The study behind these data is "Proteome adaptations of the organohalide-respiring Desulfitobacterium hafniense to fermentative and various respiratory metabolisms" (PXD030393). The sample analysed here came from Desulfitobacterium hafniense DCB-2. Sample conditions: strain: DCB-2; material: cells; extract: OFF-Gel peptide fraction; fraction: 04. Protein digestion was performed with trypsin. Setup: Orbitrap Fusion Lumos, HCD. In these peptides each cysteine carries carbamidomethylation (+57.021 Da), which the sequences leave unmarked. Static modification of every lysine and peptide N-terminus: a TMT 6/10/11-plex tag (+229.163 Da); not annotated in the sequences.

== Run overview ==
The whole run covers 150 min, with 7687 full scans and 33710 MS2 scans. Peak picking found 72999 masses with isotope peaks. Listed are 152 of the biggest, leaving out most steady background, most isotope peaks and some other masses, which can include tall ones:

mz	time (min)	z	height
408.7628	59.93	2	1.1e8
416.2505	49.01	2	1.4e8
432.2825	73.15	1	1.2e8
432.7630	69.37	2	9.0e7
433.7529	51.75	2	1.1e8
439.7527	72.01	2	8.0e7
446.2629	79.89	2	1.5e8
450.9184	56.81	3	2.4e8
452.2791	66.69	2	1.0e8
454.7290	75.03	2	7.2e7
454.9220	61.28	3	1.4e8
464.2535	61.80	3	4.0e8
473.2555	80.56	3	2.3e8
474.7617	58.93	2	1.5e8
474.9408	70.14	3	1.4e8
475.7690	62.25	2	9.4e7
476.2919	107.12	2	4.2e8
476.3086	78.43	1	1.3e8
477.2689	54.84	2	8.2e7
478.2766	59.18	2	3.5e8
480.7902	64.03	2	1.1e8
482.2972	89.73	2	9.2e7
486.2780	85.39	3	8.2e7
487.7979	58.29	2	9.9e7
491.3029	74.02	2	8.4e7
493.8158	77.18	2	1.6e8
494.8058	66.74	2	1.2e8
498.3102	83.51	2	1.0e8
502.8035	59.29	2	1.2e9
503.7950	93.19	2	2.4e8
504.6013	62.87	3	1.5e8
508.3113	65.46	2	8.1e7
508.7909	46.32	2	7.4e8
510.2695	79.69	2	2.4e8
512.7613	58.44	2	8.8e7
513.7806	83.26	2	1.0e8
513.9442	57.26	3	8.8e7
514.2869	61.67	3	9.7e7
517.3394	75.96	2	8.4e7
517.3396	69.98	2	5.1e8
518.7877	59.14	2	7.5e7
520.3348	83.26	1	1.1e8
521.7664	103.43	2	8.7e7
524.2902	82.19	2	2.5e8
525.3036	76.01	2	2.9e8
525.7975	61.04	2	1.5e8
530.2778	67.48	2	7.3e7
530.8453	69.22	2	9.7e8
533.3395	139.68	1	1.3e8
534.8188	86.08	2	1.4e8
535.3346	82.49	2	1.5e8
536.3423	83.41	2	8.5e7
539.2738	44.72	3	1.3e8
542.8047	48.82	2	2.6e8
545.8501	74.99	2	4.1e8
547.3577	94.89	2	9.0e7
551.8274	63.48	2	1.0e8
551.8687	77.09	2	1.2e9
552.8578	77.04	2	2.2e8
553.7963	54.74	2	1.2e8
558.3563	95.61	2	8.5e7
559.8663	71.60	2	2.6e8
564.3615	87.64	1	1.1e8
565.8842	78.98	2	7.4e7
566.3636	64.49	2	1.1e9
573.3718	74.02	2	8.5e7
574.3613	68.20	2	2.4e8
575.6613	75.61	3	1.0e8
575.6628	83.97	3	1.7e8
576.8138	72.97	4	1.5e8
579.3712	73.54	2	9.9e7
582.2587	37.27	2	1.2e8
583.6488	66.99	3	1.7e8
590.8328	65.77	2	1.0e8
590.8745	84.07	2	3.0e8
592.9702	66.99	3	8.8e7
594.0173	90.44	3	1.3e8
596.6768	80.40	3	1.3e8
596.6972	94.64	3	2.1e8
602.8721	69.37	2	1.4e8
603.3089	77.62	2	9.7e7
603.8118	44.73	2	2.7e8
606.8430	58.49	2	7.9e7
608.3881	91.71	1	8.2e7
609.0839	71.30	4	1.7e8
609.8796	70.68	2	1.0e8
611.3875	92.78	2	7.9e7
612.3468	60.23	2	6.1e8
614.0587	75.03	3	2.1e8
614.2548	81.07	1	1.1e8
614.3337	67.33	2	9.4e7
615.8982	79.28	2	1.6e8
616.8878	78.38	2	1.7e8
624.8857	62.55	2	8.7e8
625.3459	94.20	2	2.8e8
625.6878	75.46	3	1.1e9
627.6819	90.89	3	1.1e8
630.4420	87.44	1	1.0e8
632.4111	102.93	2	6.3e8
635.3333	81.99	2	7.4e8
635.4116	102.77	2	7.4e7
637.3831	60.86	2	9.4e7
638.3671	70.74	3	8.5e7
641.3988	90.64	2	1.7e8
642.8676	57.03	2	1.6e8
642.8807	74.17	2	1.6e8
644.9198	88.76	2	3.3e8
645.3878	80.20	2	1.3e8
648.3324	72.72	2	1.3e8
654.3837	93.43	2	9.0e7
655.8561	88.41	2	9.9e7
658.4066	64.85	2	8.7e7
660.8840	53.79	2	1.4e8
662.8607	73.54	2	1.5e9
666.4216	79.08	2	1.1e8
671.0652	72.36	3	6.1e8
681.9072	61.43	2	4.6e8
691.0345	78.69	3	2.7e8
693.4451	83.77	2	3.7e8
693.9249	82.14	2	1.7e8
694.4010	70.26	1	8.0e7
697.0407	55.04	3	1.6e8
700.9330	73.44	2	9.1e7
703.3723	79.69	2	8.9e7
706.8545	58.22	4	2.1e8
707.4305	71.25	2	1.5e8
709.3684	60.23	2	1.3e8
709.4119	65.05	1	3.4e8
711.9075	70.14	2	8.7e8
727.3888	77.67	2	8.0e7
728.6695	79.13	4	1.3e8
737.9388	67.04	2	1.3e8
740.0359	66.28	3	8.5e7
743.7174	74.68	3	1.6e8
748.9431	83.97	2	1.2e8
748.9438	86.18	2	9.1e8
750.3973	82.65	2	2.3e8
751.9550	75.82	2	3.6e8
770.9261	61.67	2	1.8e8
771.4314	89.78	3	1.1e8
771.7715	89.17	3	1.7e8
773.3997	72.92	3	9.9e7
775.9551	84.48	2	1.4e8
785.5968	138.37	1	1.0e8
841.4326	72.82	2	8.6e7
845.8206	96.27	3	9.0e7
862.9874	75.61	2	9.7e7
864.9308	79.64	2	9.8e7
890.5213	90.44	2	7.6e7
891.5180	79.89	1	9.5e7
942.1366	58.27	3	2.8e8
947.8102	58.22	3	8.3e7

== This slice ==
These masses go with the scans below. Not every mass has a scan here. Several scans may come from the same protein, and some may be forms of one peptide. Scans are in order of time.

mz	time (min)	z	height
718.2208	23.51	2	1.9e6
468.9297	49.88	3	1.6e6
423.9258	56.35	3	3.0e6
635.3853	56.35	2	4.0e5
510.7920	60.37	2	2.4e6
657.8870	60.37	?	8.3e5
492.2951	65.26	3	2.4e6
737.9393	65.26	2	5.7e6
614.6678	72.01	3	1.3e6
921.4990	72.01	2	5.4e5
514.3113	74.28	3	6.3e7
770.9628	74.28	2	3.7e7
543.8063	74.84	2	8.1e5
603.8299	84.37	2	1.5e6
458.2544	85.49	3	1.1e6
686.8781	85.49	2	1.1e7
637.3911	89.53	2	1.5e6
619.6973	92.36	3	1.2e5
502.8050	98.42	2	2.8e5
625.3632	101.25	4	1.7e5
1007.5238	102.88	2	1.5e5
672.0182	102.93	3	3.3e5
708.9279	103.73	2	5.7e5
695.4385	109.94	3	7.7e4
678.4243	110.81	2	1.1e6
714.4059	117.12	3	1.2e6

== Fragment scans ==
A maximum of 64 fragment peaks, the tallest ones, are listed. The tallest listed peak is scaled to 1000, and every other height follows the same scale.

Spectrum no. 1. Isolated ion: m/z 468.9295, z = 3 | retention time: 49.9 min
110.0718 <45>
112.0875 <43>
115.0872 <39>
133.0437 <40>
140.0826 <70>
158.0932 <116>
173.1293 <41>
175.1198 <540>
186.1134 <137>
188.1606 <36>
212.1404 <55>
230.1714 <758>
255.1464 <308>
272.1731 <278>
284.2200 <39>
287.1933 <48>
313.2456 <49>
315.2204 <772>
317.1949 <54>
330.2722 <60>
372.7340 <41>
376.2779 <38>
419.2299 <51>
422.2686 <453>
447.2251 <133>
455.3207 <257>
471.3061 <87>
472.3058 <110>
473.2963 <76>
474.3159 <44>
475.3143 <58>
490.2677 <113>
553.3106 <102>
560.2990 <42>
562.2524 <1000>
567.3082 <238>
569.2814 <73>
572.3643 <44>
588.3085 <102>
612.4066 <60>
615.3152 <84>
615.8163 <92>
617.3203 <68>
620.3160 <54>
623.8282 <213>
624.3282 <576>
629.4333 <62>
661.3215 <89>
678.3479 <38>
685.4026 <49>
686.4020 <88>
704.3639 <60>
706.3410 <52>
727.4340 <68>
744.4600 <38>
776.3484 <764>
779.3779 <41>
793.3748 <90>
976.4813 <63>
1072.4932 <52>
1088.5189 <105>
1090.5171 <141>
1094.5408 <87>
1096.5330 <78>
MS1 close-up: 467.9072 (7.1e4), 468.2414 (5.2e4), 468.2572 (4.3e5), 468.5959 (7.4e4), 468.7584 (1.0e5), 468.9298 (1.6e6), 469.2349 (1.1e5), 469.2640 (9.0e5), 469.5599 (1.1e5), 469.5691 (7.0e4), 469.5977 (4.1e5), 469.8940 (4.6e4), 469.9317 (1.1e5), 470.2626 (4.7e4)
Assignment: GCDVDKPR
Estimated probability: 99%
Peak annotations:
ion	m/z
R-NH3 immonium	112.0875
C(cam) immonium	133.0437
y1-NH3	158.0932
y1	175.1198
tag ion	230.1714
y2-NH3	255.1464
y2	272.1731
b1	287.1933
y3²⁺	315.2204
y4²⁺	372.7340
a2	419.2299
y5²⁺	422.2686
b2	447.2251
int(KP)	455.3207
int(DK)	473.2963
b3	562.2524
b6²⁺	567.3082
int(VDK)	572.3643
y3-NH3	612.4066
y3	629.4333
b4	661.3215
y4-NH3	727.4340
y4	744.4600
b5	776.3484

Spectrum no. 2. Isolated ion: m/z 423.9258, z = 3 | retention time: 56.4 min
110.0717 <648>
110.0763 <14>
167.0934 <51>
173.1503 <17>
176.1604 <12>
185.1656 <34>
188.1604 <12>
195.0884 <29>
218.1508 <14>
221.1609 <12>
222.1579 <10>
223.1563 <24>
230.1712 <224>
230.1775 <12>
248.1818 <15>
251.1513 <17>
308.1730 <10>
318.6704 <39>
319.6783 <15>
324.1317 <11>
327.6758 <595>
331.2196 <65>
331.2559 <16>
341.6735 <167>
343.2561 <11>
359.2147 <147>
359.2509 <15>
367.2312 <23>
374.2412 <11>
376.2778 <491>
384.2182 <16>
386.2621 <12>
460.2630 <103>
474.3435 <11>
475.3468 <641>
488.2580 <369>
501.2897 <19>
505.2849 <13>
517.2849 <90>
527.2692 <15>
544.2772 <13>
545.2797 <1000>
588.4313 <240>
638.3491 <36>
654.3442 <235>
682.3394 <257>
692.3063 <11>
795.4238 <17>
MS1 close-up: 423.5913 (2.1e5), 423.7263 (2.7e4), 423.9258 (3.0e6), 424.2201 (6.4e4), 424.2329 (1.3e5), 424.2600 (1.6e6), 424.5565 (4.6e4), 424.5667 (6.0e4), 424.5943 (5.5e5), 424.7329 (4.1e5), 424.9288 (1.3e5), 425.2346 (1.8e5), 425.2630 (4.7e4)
Assignment: EEGHLVK
Estimated probability: 99%
Peak annotations:
ion	m/z
H immonium	110.0717
int(GH-CO)	167.0934
int(GH)	195.0884
int(HL-CO)	223.1563
tag ion	230.1712
int(HL)	251.1513
int(GHL)	308.1730
int(EGH)	324.1317
a1	331.2196
b4²⁺	341.6735
b1	359.2147
y1-NH3	359.2509
y1	376.2778
a2	460.2630
y2	475.3468
b2	488.2580
a3	517.2849
b3-H2O	527.2692
b3	545.2797
y3	588.4313
a4	654.3442
b4	682.3394
b5	795.4238

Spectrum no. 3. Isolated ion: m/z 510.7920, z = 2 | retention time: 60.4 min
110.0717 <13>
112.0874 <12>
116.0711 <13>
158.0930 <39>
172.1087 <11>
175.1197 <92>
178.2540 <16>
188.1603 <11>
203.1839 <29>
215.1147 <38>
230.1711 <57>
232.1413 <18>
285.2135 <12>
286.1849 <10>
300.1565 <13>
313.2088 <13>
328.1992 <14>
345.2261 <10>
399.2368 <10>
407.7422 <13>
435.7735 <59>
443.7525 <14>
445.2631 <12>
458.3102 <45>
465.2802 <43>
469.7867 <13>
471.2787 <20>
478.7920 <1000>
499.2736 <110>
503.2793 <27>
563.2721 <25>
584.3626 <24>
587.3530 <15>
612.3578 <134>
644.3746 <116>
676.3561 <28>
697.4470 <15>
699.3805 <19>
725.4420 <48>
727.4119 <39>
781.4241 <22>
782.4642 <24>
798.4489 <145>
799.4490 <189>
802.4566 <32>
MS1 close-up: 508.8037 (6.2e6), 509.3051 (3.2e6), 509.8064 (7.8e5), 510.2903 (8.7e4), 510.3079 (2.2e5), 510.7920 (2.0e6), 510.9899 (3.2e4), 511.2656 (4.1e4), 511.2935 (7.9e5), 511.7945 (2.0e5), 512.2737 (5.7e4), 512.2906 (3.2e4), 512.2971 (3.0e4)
Assignment: M(ox)GELIGR
Estimated probability: 70%
Runners-up: M(ox)GEILGR, 30%
Peak annotations under the best match:
ion	m/z
R-NH3 immonium	112.0874
y1-NH3	158.0930
y1	175.1197
y2-NH3	215.1147
tag ion	230.1711
y2	232.1413
y3-NH3	328.1992
y3	345.2261
y4	458.3102
prec-CH4SO²⁺	478.7920
b3-CH4SO	499.2736
b3	563.2721
y5	587.3530
b4-CH4SO	612.3578
y6	644.3746
b4	676.3561
b5-CH4SO	725.4420
b6-CH4SO	782.4642

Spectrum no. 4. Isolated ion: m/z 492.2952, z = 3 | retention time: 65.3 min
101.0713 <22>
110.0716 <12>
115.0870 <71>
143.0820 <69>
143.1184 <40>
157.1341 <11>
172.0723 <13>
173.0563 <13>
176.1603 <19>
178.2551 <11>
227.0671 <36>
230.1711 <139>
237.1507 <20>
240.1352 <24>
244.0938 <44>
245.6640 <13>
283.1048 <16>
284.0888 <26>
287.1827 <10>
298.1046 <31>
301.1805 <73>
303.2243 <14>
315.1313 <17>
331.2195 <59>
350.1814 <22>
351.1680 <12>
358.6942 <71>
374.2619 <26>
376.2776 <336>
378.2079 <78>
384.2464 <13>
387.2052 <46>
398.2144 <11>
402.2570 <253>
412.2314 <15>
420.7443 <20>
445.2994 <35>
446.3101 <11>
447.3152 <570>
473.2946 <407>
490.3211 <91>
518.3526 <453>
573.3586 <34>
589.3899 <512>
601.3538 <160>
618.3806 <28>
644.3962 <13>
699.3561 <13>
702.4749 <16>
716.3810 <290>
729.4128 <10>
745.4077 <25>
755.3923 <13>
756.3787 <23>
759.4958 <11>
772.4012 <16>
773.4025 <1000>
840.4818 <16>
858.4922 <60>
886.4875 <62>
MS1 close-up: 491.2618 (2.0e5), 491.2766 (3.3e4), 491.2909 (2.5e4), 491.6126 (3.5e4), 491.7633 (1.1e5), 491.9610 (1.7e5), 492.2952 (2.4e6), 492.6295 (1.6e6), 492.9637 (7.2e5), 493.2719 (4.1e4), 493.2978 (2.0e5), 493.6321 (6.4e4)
Assignment: TAAQDGIAAAK
Estimated probability: 99%
Peak annotations:
ion	m/z
Q immonium	101.0713
int(AA-CO)	115.0870
int(AA)	143.0820
int(DG)	173.0563
tag ion	230.1711
int(QD)	244.0938
a1	303.2243
int(AQD)	315.1313
b1	331.2195
a2	374.2619
y1	376.2776
b2-H2O	384.2464
b2	402.2570
a3	445.2994
y2	447.3152
b3	473.2946
y3	518.3526
a4	573.3586
y4	589.3899
b4	601.3538
b5-NH3	699.3561
y5	702.4749
b5	716.3810
a6	745.4077
b6-H2O	755.3923
b6-NH3	756.3787
y6	759.4958
b6	773.4025
a7	858.4922
b7	886.4875

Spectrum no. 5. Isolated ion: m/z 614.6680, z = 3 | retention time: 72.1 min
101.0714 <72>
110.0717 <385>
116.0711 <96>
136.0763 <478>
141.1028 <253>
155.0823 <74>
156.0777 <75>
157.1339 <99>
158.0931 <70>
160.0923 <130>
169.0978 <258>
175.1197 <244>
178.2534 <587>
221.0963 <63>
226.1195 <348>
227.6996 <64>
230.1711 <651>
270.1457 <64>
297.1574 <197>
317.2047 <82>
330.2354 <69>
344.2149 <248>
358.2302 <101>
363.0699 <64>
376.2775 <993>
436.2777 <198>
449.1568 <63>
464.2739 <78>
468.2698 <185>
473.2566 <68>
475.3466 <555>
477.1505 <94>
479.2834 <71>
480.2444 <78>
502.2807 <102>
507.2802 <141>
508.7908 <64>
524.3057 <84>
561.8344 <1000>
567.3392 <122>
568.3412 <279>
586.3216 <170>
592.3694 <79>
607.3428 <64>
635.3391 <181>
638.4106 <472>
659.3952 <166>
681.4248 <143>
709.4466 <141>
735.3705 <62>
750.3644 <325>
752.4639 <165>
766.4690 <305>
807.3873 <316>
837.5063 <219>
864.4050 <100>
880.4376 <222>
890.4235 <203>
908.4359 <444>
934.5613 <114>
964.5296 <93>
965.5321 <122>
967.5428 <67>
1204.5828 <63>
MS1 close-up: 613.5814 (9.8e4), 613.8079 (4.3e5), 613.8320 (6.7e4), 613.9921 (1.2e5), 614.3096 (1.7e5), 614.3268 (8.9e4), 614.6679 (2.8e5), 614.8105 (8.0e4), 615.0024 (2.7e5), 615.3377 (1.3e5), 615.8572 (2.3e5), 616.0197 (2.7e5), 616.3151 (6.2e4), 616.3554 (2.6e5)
Assignment: NYQDGTPAGAYVK
Estimated probability: 99%
Peak annotations:
ion	m/z
Q immonium	101.0714
Y immonium	136.0763
int(PA-CO)	141.1028
int(PA)	169.0978
int(PAG)	226.1195
tag ion	230.1711
int(TPA)	270.1457
int(PAGA)	297.1574
b1	344.2149
y1	376.2775
y2	475.3466
a2	479.2834
b2	507.2802
a3	607.3428
b3	635.3391
y3	638.4106
y4	709.4466
b4	750.3644
y5	766.4690
b5	807.3873
y6	837.5063
a6	880.4376
b6-H2O	890.4235
b6	908.4359
y7	934.5613
b10	1204.5828

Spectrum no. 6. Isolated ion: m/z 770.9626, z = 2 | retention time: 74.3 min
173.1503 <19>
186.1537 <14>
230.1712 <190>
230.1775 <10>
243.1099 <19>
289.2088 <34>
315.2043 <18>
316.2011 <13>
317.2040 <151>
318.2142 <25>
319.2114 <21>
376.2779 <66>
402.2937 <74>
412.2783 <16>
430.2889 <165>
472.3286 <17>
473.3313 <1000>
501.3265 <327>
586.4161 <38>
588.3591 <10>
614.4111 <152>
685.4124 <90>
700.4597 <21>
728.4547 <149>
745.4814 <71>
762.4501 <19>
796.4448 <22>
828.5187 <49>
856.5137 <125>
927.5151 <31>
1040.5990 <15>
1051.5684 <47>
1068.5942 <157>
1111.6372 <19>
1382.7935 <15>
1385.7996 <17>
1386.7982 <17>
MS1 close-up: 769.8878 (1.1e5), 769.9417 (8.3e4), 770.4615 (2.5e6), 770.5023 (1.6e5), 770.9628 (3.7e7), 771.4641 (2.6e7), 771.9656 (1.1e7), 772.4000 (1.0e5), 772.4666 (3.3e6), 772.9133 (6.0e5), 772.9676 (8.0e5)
Assignment: SIAINQPDPK
Estimated probability: 99%
Peak annotations:
ion	m/z
tag ion	230.1712
int(NQ)	243.1099
a1	289.2088
b1	317.2040
y1	376.2779
a2	402.2937
b2-H2O	412.2783
b2	430.2889
y2	473.3313
b3	501.3265
a4	586.4161
y3	588.3591
b4	614.4111
y4	685.4124
a5	700.4597
b5	728.4547
prec-NH3²⁺	762.4501
y5-NH3	796.4448
a6	828.5187
b6	856.5137
y6	927.5151
y7	1040.5990
b8-NH3	1051.5684
b8	1068.5942
y8	1111.6372

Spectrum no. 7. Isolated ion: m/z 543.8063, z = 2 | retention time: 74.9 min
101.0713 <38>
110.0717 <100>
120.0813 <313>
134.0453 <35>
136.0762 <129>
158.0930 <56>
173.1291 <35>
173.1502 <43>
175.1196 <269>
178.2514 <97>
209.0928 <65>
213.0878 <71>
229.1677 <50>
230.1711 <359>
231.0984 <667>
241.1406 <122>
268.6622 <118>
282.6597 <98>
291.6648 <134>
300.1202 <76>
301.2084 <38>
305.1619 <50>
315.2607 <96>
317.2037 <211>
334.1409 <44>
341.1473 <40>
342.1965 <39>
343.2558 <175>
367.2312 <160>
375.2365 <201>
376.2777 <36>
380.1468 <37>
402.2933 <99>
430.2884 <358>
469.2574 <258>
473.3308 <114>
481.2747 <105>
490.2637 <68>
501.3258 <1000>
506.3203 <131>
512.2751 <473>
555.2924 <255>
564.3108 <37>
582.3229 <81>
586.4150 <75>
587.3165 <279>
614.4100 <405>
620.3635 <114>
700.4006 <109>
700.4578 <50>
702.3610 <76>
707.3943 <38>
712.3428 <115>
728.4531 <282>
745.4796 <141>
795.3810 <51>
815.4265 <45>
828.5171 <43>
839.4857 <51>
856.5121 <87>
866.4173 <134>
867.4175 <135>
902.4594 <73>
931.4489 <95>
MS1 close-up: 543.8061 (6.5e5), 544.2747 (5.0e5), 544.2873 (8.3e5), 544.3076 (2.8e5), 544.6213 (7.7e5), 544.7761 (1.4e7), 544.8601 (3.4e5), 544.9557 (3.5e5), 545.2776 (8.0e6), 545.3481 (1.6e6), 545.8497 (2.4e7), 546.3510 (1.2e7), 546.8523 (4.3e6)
Relative to scan 6, this peptide measures about 454.31 Da lighter. The peaks in common include scan 6's b1, b2, b3, b4, b5 and b6. Shifted by that mass: that scan's y3 to 134.0453 (y1 here), y4 to 231.0984 (y2 here).
Assignment: SIAINQPD
Estimated probability: 99%
Peak annotations:
ion	m/z
Q immonium	101.0713
y1	134.0453
y2-H2O	213.0878
tag ion	230.1711
y2	231.0984
b1	317.2037
y3-H2O	341.1473
a2	402.2933
b2	430.2884
a3	473.3308
b3	501.3258
a4	586.4150
b4	614.4100
a5	700.4578
b5	728.4531
a6	828.5171
b6-NH3	839.4857
b6	856.5121

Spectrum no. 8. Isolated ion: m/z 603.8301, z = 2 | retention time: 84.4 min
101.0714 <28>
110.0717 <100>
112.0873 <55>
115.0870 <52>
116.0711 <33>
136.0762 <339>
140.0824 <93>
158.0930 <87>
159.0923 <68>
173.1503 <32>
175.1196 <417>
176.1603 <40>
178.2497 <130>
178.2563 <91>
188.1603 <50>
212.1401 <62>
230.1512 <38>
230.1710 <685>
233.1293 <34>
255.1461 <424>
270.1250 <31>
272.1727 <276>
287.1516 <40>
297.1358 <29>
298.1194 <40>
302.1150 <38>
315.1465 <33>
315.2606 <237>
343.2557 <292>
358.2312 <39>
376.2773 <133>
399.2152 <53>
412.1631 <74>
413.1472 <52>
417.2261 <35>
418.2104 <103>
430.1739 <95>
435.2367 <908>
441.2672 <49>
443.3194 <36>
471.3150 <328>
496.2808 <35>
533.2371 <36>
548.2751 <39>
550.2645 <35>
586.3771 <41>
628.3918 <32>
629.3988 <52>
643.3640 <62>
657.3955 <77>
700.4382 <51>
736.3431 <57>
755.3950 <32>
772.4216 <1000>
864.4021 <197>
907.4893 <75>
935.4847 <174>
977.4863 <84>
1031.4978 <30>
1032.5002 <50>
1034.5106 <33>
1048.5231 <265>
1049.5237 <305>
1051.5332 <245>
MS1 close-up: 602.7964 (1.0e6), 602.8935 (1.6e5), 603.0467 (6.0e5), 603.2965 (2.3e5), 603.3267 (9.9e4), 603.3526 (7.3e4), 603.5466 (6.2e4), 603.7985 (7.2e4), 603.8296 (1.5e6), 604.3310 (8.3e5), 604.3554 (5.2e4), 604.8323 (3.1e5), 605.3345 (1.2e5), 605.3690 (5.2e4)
Assignment: IQWDYPR
Estimated probability: 99%
Peak annotations:
ion	m/z
Q immonium	101.0714
R-NH3 immonium	112.0873
Y immonium	136.0762
y1-NH3	158.0930
W immonium	159.0923
y1	175.1196
tag ion	230.1710
y2-NH3	255.1461
y2	272.1727
int(QW-CO)	287.1516
int(WD)	302.1150
int(QW)	315.1465
a1	315.2606
b1	343.2557
y3-H2O	417.2261
y3-NH3	418.2104
int(QWD)	430.1739
y3	435.2367
a2	443.3194
b2	471.3150
y4-NH3	533.2371
y4	550.2645
a3	629.3988
b3	657.3955
y5	736.3431
b4-NH3	755.3950
b4	772.4216
y6	864.4021
a5	907.4893
b5	935.4847

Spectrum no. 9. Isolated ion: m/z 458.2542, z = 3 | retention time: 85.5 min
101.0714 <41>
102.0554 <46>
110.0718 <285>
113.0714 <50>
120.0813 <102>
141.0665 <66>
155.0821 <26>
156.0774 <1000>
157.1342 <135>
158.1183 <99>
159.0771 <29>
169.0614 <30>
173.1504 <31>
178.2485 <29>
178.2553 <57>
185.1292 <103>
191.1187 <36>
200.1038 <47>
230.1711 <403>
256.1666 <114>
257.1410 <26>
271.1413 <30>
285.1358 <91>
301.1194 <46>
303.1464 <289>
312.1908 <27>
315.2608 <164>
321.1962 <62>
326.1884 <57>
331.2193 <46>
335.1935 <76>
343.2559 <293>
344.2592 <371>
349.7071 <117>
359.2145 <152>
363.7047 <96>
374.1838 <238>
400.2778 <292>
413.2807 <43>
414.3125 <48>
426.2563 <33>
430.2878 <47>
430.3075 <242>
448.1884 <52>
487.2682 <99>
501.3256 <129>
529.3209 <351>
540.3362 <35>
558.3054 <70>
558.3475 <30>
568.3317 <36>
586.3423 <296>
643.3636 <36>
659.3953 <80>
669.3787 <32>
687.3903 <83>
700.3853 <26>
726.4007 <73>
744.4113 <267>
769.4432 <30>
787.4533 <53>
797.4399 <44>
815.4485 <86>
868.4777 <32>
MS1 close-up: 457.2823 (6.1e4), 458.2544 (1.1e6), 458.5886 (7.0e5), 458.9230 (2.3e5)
Assignment: LGEGTGAAIAFH
Estimated probability: 99%
Peak annotations:
ion	m/z
E immonium	102.0554
H immonium	110.0718
F immonium	120.0813
int(GT-H2O)	141.0665
y1	156.0774
int(AI-CO)	157.1342
int(GT)	159.0771
int(AI)	185.1292
int(GAA)	200.1038
tag ion	230.1711
int(AAI)	256.1666
y2-H2O	285.1358
y2	303.1464
a1	315.2608
b1	343.2559
y3	374.1838
b2	400.2778
y4	487.2682
a3	501.3256
b3	529.3209
y5	558.3054
a4	558.3475
b4-H2O	568.3317
b4	586.3423
a5	659.3953
b5-H2O	669.3787
b5	687.3903
b6-H2O	726.4007
b6	744.4113
a7	787.4533
b7-H2O	797.4399
b7	815.4485
b8-H2O	868.4777

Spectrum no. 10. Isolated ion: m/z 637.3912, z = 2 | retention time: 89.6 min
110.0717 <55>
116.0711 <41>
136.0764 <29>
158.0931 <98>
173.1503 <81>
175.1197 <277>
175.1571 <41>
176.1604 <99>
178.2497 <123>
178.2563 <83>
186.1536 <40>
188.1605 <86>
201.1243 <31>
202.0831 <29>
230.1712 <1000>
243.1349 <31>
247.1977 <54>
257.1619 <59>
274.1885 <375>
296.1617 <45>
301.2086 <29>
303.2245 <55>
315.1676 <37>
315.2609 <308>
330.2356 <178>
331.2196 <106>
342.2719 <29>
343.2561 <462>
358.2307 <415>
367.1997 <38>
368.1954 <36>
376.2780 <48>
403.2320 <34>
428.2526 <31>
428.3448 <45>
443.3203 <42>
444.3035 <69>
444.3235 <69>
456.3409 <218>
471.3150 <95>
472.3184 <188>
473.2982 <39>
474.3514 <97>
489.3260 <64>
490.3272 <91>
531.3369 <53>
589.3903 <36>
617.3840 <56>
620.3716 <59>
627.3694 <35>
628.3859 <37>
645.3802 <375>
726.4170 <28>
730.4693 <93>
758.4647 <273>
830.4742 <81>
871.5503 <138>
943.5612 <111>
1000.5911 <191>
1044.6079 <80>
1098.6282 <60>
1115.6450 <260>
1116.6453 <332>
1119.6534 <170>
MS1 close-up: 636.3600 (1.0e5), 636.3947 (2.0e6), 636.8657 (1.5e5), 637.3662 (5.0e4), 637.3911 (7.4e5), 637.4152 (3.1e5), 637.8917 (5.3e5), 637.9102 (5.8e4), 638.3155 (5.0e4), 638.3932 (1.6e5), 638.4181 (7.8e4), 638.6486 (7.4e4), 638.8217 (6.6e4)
Assignment: TLSNIIEVR
Estimated probability: 99%
Peak annotations:
ion	m/z
y1-NH3	158.0931
y1	175.1197
tag ion	230.1712
y2-NH3	257.1619
y2	274.1885
a1	303.2245
int(LSN)	315.1676
b1	331.2196
y3	403.2320
int(LSNI)	428.2526
b2	444.3035
b3	531.3369
a4	617.3840
b4-H2O	627.3694
prec-H2O²⁺	628.3859
b4	645.3802
y6-NH3	726.4170
a5	730.4693
b5	758.4647
y7	830.4742
b6	871.5503
y8	943.5612
b7	1000.5911

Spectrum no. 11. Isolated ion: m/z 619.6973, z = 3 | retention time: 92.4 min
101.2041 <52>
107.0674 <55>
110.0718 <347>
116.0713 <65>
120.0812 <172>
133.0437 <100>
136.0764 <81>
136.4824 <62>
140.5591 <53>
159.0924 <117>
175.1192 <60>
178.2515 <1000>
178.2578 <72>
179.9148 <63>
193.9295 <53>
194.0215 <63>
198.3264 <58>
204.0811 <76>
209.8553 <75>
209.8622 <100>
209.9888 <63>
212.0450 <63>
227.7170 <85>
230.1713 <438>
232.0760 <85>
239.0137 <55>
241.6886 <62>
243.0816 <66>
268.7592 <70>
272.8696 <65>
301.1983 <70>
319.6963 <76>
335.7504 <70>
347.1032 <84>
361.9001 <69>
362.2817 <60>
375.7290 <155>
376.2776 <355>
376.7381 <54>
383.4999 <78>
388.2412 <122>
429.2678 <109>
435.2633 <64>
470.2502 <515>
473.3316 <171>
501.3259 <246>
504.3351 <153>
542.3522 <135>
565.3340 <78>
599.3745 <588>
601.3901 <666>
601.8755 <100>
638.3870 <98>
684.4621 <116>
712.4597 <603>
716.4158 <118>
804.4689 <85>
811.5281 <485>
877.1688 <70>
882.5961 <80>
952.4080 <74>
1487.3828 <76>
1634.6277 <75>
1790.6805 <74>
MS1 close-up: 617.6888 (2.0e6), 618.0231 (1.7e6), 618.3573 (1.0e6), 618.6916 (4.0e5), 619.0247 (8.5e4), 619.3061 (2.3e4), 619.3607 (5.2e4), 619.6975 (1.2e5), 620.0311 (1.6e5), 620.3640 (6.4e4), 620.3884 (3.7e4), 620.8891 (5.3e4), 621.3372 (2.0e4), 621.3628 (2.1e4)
Assignment: GAALGIVVCADPQK
Estimated probability: 99%
Peak annotations:
ion	m/z
C(cam) immonium	133.0437
tag ion	230.1713
y3²⁺	301.1983
int(CAD)	347.1032
y1	376.2776
b3	429.2678
y2	504.3351
b4	542.3522
b5	599.3745
y3	601.3901
a6	684.4621
b6	712.4597
y4	716.4158
b7	811.5281

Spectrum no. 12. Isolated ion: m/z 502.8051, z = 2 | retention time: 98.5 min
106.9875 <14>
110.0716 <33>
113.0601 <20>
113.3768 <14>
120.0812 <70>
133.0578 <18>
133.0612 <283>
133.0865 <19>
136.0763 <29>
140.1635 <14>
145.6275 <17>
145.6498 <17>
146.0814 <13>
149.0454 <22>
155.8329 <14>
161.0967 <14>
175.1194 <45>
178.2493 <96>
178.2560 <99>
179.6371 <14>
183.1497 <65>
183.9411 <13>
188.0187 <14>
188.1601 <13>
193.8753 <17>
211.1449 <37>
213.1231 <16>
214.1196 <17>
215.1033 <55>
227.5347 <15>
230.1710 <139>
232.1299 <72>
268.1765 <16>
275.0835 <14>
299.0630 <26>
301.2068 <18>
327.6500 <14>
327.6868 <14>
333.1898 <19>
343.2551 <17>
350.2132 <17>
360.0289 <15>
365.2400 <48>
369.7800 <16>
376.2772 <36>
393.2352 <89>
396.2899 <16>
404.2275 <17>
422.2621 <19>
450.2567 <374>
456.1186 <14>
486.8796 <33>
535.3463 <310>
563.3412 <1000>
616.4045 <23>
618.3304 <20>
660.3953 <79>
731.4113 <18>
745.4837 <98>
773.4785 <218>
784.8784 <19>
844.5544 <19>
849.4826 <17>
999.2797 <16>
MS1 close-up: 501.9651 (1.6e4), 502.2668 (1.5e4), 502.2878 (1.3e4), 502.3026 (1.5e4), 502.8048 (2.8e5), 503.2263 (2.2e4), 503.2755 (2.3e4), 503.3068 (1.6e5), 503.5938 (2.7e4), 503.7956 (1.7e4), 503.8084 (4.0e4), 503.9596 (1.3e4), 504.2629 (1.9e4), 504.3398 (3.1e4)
Assignment: YGIPIVN
Estimated probability: 98%
Peak annotations:
ion	m/z
y1	133.0612
Y immonium	136.0763
int(IP-CO)	183.1497
int(IP)	211.1449
y2-H2O	214.1196
y2-NH3	215.1033
tag ion	230.1710
y2	232.1299
a1	365.2400
b1	393.2352
a2	422.2621
b2	450.2567
a3	535.3463
b3	563.3412
b4	660.3953
a5	745.4837
b5	773.4785

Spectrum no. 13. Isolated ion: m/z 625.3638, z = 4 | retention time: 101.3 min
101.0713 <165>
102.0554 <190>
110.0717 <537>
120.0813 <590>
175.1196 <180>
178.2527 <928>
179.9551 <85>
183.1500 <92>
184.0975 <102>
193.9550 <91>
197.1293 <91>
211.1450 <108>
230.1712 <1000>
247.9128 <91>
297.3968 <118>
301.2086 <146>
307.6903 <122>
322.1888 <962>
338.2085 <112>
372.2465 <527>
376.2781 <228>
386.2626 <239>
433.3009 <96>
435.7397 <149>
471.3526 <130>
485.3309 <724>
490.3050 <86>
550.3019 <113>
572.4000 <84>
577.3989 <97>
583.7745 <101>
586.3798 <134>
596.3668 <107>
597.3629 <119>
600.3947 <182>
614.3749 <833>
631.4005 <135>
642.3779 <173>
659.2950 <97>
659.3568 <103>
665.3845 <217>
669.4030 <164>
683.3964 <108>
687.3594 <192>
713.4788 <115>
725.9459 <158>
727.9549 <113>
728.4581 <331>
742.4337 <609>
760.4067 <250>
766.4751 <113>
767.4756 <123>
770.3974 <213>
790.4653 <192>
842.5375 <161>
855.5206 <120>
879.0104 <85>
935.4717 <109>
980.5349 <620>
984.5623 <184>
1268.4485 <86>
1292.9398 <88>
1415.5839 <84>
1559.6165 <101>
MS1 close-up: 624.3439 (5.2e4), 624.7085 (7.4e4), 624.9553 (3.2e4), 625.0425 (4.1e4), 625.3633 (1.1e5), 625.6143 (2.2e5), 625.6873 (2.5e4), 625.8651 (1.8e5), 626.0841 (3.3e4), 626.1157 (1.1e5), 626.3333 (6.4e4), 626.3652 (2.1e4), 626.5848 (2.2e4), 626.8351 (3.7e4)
Assignment: AALEQLELKPIM(ox)HLDFR
Estimated probability: 99%
Peak annotations:
ion	m/z
Q immonium	101.0713
E immonium	102.0554
H immonium	110.0717
F immonium	120.0813
y1	175.1196
int(PI-CO)	183.1500
int(PI)	211.1450
tag ion	230.1712
b1	301.2086
y2	322.1888
b2	372.2465
int(LK)	471.3526
b3	485.3309
y4	550.3019
a4	586.3798
b4-H2O	596.3668
int(ELK)	600.3947
b4	614.3749
y5	687.3594
int(LELK)	713.4788
b9²⁺	727.9549
b5	742.4337
b10-H2O²⁺	767.4756
y6-CH4SO	770.3974
b6	855.5206
y12²⁺	879.0104
y8-CH4SO	980.5349
b7	984.5623

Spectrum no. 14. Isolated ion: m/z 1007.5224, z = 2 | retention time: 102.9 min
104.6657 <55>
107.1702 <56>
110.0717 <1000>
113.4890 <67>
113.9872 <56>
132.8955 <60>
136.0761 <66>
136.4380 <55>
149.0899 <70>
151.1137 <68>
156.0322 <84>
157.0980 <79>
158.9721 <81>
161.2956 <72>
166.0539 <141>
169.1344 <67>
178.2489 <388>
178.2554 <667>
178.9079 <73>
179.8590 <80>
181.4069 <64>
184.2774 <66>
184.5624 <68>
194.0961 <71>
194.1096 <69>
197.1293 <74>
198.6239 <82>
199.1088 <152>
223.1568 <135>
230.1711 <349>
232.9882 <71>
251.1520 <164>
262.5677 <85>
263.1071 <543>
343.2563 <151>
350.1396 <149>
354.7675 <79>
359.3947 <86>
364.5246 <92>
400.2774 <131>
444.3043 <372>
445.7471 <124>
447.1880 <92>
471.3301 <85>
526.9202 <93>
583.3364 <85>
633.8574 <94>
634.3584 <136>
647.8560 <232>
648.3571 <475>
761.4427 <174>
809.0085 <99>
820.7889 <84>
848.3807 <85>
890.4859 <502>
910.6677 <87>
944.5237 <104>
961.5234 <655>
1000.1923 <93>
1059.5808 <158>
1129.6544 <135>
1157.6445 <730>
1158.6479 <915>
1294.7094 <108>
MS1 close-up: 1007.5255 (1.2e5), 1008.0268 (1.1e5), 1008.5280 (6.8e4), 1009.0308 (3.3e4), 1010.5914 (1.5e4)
Assignment: LTPGYEAPVHIAWSPM(ox)
Estimated probability: 90%
Runners-up: LTPGYEAPVHIAWSP(ox)M, 10%
Peak annotations under the best match:
ion	m/z
H immonium	110.0717
Y immonium	136.0761
y1	166.0539
int(PV-CO)	169.1344
int(PV)	197.1293
y2-CH4SO	199.1088
int(HI-CO)	223.1568
tag ion	230.1711
int(HI)	251.1520
y2	263.1071
b1	343.2563
y3	350.1396
b2	444.3043
int(PGYE)	447.1880
b10²⁺	647.8560
b5	761.4427
b6	890.4859
b7	961.5234
a9	1129.6544
b9	1157.6445
b9 isotope	1158.6479
b10	1294.7094

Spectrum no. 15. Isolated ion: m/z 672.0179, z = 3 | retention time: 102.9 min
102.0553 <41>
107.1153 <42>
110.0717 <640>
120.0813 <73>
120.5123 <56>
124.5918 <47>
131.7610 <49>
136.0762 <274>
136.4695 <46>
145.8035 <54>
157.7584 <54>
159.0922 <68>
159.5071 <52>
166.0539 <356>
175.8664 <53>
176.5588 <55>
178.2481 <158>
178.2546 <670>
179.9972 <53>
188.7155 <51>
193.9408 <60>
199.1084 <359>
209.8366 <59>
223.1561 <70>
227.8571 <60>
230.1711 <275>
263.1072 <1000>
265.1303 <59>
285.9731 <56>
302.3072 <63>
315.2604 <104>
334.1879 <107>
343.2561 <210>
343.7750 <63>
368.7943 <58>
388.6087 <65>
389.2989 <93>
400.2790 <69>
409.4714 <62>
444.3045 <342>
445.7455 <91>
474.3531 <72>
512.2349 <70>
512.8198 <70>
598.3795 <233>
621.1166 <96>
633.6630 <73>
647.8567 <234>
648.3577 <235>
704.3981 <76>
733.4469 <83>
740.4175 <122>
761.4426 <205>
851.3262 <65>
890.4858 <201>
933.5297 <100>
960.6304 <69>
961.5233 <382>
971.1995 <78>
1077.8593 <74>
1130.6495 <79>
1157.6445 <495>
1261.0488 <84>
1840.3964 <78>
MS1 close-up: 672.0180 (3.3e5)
The same neutral mass as scan 14, at another charge and at about the same time. Shared peaks include that scan's b2, b5, b6, b7, b9, b10²⁺, y1 and y2.
Assignment: LTPGYEAPVHIAWSPM(ox)
Estimated probability: 99%
Peak annotations:
ion	m/z
E immonium	102.0553
H immonium	110.0717
Y immonium	136.0762
W immonium	159.0922
y1	166.0539
y2-CH4SO	199.1084
tag ion	230.1711
y2	263.1072
a1	315.2604
int(PVH)	334.1879
b1	343.2561
b2	444.3045
b4	598.3795
b10²⁺	647.8567
b10²⁺ isotope	648.3577
b11²⁺	704.3981
a5	733.4469
b5	761.4426
b6	890.4858
a7	933.5297
b7	961.5233
b9	1157.6445

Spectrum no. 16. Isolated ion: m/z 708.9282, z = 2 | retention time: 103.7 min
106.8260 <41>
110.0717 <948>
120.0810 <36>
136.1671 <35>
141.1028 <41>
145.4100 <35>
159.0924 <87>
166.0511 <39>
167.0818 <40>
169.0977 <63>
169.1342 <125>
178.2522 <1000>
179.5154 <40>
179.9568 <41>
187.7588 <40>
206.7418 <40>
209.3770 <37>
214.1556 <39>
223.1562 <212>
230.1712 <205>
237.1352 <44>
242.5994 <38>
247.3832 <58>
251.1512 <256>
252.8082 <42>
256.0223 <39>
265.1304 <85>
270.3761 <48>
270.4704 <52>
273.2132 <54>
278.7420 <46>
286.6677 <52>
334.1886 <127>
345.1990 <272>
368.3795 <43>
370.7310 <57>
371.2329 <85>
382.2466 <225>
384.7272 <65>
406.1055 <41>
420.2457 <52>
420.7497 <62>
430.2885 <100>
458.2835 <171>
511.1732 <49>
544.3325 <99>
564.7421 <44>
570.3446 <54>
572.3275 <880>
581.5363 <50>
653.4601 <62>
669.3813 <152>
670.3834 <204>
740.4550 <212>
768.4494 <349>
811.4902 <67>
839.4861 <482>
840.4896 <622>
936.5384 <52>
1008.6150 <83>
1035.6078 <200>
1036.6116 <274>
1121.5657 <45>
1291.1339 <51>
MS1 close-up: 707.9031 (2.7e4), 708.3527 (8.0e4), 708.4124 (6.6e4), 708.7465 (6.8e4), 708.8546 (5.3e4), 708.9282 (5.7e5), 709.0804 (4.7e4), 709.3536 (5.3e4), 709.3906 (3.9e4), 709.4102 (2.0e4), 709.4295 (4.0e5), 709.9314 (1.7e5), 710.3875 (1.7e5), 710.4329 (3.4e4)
Assignment: DINPVAPVHLL
Estimated probability: 99%
Peak annotations:
ion	m/z
H immonium	110.0717
int(AP-CO)	141.1028
int(AP)	169.0977
int(HL-CO)	223.1562
tag ion	230.1712
int(VH)	237.1352
int(HL)	251.1512
int(PVH)	334.1886
b1	345.1990
y3	382.2466
a2	430.2885
b2	458.2835
a3	544.3325
b3	572.3275
b4	669.3813
a5	740.4550
b5	768.4494
a6	811.4902
b6	839.4861
b7	936.5384
b8	1035.6078

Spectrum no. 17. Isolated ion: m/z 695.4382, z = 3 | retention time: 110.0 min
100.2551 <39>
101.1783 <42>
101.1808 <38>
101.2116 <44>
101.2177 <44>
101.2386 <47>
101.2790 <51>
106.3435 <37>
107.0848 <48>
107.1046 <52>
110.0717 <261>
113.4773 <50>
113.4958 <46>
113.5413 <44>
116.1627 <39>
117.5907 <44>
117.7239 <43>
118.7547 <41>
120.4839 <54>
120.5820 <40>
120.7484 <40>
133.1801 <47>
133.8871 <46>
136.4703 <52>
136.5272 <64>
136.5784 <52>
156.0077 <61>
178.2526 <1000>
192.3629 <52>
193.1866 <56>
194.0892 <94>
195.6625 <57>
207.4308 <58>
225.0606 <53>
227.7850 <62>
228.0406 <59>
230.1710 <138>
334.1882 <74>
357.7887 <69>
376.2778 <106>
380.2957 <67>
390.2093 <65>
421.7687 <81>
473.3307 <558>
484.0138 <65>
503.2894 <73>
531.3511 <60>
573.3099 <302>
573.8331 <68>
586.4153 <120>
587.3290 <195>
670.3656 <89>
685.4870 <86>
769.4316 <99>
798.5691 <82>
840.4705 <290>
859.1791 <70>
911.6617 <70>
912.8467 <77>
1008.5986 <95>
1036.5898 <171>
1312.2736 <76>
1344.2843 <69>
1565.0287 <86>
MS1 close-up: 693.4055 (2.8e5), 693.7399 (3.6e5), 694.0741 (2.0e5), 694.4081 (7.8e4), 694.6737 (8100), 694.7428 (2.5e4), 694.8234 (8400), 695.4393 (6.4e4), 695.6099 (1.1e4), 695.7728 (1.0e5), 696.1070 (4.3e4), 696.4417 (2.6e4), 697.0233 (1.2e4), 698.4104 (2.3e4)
Assignment: DIN(deam)PVAPVHLLVIPK
Estimated probability: 95%
Peak annotations:
ion	m/z
H immonium	110.0717
tag ion	230.1710
int(PVH)	334.1882
y1	376.2778
y2	473.3307
b3	573.3099
y3	586.4153
b9²⁺	587.3290
b4	670.3656
y4	685.4870
b5	769.4316
y5	798.5691
b6	840.4705
y6	911.6617
a8	1008.5986
b8	1036.5898

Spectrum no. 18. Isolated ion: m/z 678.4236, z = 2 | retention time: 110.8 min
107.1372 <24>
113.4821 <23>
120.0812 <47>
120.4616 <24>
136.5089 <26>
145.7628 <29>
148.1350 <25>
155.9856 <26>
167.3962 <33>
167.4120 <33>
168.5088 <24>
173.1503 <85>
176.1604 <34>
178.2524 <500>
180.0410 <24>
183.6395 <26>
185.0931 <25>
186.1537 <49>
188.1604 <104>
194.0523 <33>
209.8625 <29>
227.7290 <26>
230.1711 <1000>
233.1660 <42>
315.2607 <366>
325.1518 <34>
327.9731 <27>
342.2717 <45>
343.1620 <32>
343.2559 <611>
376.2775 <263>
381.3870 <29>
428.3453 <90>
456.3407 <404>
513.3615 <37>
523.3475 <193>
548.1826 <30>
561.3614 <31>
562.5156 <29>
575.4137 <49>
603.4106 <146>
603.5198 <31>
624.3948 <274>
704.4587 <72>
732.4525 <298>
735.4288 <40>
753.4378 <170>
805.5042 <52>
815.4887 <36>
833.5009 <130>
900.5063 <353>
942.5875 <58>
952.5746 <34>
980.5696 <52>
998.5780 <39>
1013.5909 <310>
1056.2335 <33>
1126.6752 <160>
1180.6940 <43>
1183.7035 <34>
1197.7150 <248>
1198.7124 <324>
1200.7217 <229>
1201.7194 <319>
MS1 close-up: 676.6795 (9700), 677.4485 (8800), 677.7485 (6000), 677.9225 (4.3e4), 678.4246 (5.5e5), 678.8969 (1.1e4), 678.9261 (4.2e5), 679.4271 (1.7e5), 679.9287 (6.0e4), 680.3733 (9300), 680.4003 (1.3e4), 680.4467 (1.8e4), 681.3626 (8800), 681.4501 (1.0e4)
Assignment: LLFETFK
Estimated probability: 99%
Peak annotations:
ion	m/z
F immonium	120.0812
tag ion	230.1711
a1	315.2607
b1	343.2559
y1	376.2775
a2	428.3453
b2	456.3407
y2	523.3475
a3	575.4137
b3	603.4106
y3	624.3948
a4	704.4587
b4	732.4525
y4-H2O	735.4288
y4	753.4378
a5	805.5042
b5-H2O	815.4887
b5	833.5009
y5	900.5063
a6	952.5746
b6	980.5696
y6	1013.5909

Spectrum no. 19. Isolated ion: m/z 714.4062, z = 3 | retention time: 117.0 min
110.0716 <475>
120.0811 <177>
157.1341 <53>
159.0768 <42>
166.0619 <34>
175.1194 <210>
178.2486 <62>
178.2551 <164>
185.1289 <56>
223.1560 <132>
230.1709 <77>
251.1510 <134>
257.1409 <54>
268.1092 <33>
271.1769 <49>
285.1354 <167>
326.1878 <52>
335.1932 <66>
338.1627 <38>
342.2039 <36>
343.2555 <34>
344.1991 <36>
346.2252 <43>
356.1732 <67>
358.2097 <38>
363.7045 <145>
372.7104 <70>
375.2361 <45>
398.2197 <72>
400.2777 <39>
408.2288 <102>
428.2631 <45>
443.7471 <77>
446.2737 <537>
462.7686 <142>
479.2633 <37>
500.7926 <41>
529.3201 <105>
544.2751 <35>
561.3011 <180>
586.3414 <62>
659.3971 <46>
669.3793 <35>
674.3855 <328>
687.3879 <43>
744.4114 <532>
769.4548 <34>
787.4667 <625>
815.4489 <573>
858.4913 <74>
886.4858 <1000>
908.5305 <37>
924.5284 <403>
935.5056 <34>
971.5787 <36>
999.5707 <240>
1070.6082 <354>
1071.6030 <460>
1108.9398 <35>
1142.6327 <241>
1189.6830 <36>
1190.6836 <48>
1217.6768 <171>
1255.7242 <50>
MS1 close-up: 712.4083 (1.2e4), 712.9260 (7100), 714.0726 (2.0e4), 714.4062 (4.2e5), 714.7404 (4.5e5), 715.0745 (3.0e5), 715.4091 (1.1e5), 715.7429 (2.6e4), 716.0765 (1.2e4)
Compared with scan 9, the neutral mass is about 768.46 Da heavier. Recurring here: scan 9's b1, b2, b3, b4, b5, b6 and b7. Shifted by that mass: scan 9's y1 to 924.5284 (y8 here), y2 to 1071.6030 (y9 here), y3 to 1142.6327 (y10 here), y4 to 1255.7242 (y11 here).
Assignment: LGEGTGAAIAFHLLDASIR
Estimated probability: 99%
Peak annotations:
ion	m/z
H immonium	110.0716
F immonium	120.0811
int(AI-CO)	157.1341
int(GT)	159.0768
y1	175.1194
int(AI)	185.1289
int(HL-CO)	223.1560
tag ion	230.1709
int(HL)	251.1510
int(FH-CO)	257.1409
y2-NH3	271.1769
int(FH)	285.1354
int(LLD)	342.2039
b1	343.2555
int(AFH)	356.1732
y3-NH3	358.2097
y3	375.2361
int(FHL)	398.2197
b2	400.2777
y4-H2O	428.2631
y4	446.2737
y8²⁺	462.7686
int(HLLD)	479.2633
b3	529.3201
y5-NH3	544.2751
y5	561.3011
b4	586.3414
a5	659.3971
b5-H2O	669.3793
y6	674.3855
b5	687.3879
b6	744.4114
y7-H2O	769.4548
y7	787.4667
b7	815.4489
a8	858.4913
b8	886.4858
y8	924.5284
a9	971.5787
b9	999.5707
b10	1070.6082
y9	1071.6030
y10	1142.6327
a11	1189.6830
a11 isotope	1190.6836
b11	1217.6768
y11	1255.7242

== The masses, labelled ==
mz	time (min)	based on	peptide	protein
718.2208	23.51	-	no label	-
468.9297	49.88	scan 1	GCDVDKPR	glmS
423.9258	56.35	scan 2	EEGHLVK	Stage 0 sporulation protein A homolog (B8FZ84)
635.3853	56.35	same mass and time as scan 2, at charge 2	EEGHLVK	Stage 0 sporulation protein A homolog (B8FZ84)
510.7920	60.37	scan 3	M(ox)GELIGR (I or L uncertain)	UPF0210 protein Dhaf_1127 (B8FZW3)
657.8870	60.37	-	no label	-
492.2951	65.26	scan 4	TAAQDGIAAAK	UPF0210 protein Dhaf_1127 (B8FZW3)
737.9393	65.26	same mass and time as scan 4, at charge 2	TAAQDGIAAAK	UPF0210 protein Dhaf_1127 (B8FZW3)
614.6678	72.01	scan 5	NYQDGTPAGAYVK	Nitroreductase (B8G126)
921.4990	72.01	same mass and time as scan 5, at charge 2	NYQDGTPAGAYVK	Nitroreductase (B8G126)
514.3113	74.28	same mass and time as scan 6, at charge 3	SIAINQPDPK	cobT
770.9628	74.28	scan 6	SIAINQPDPK	cobT
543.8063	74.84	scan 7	SIAINQPD	cobT
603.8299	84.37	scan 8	IQWDYPR	Ferredoxin-like protein (B8FX78)
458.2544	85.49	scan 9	LGEGTGAAIAFH	cobT
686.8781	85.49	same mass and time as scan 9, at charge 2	LGEGTGAAIAFH	cobT
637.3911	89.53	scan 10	TLSNIIEVR	glmS
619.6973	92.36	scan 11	GAALGIVVCADPQK	Nitroreductase (B8G126)
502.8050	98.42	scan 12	YGIPIVN	UPF0210 protein Dhaf_1127 (B8FZW3)
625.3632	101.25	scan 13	AALEQLELKPIM(ox)HLDFR	cobT
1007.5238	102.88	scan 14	LTPGYEAPVHIAWSPM(ox) (site uncertain)	Glutamine synthetase (B8FYG7)
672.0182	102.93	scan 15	LTPGYEAPVHIAWSPM(ox)	Glutamine synthetase (B8FYG7)
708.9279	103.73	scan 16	DINPVAPVHLL	Histidine triad (HIT) protein (B8FUM8)
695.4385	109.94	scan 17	DIN(deam)PVAPVHLLVIPK	Histidine triad (HIT) protein (B8FUM8)
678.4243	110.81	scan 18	LLFETFK	Stage 0 sporulation protein A homolog (B8FZ84)
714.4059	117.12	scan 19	LGEGTGAAIAFHLLDASIR	cobT

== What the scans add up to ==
- Scans 1 and 10: 2 peptides of Glutamine--fructose-6-phosphate aminotransferase [isomerizing] (glmS, B8FX13). These scans cover residues 528-536 and 591-598 of its 607 residues.
- Scans 2 and 18: 2 peptides of Stage 0 sporulation protein A homolog (Dhaf_4841, B8FZ84). These scans cover residues 16-29 of its 118 residues.
- Scans 3, 4 and 12: 3 peptides of UPF0210 protein Dhaf_1127 (Dhaf_1127, B8FZW3). These scans cover residues 70-76, 179-189 and 256-262 of its 455 residues.
- Scans 5 and 11: 2 peptides of Nitroreductase (Dhaf_1183, B8G126). These scans cover residues 71-84 and 119-131 of its 175 residues.
- Scans 6, 7, 9, 13 and 19: 5 peptides of Nicotinate-nucleotide--dimethylbenzimidazole phosphoribosyltransferase (cobT, B8G2F3). These scans cover residues 238-247 and 316-351 of its 368 residues.
- Scans 16 and 17: 2 peptides of Histidine triad (HIT) protein (Dhaf_4293, B8FUM8). These scans cover residues 30-44 of its 114 residues.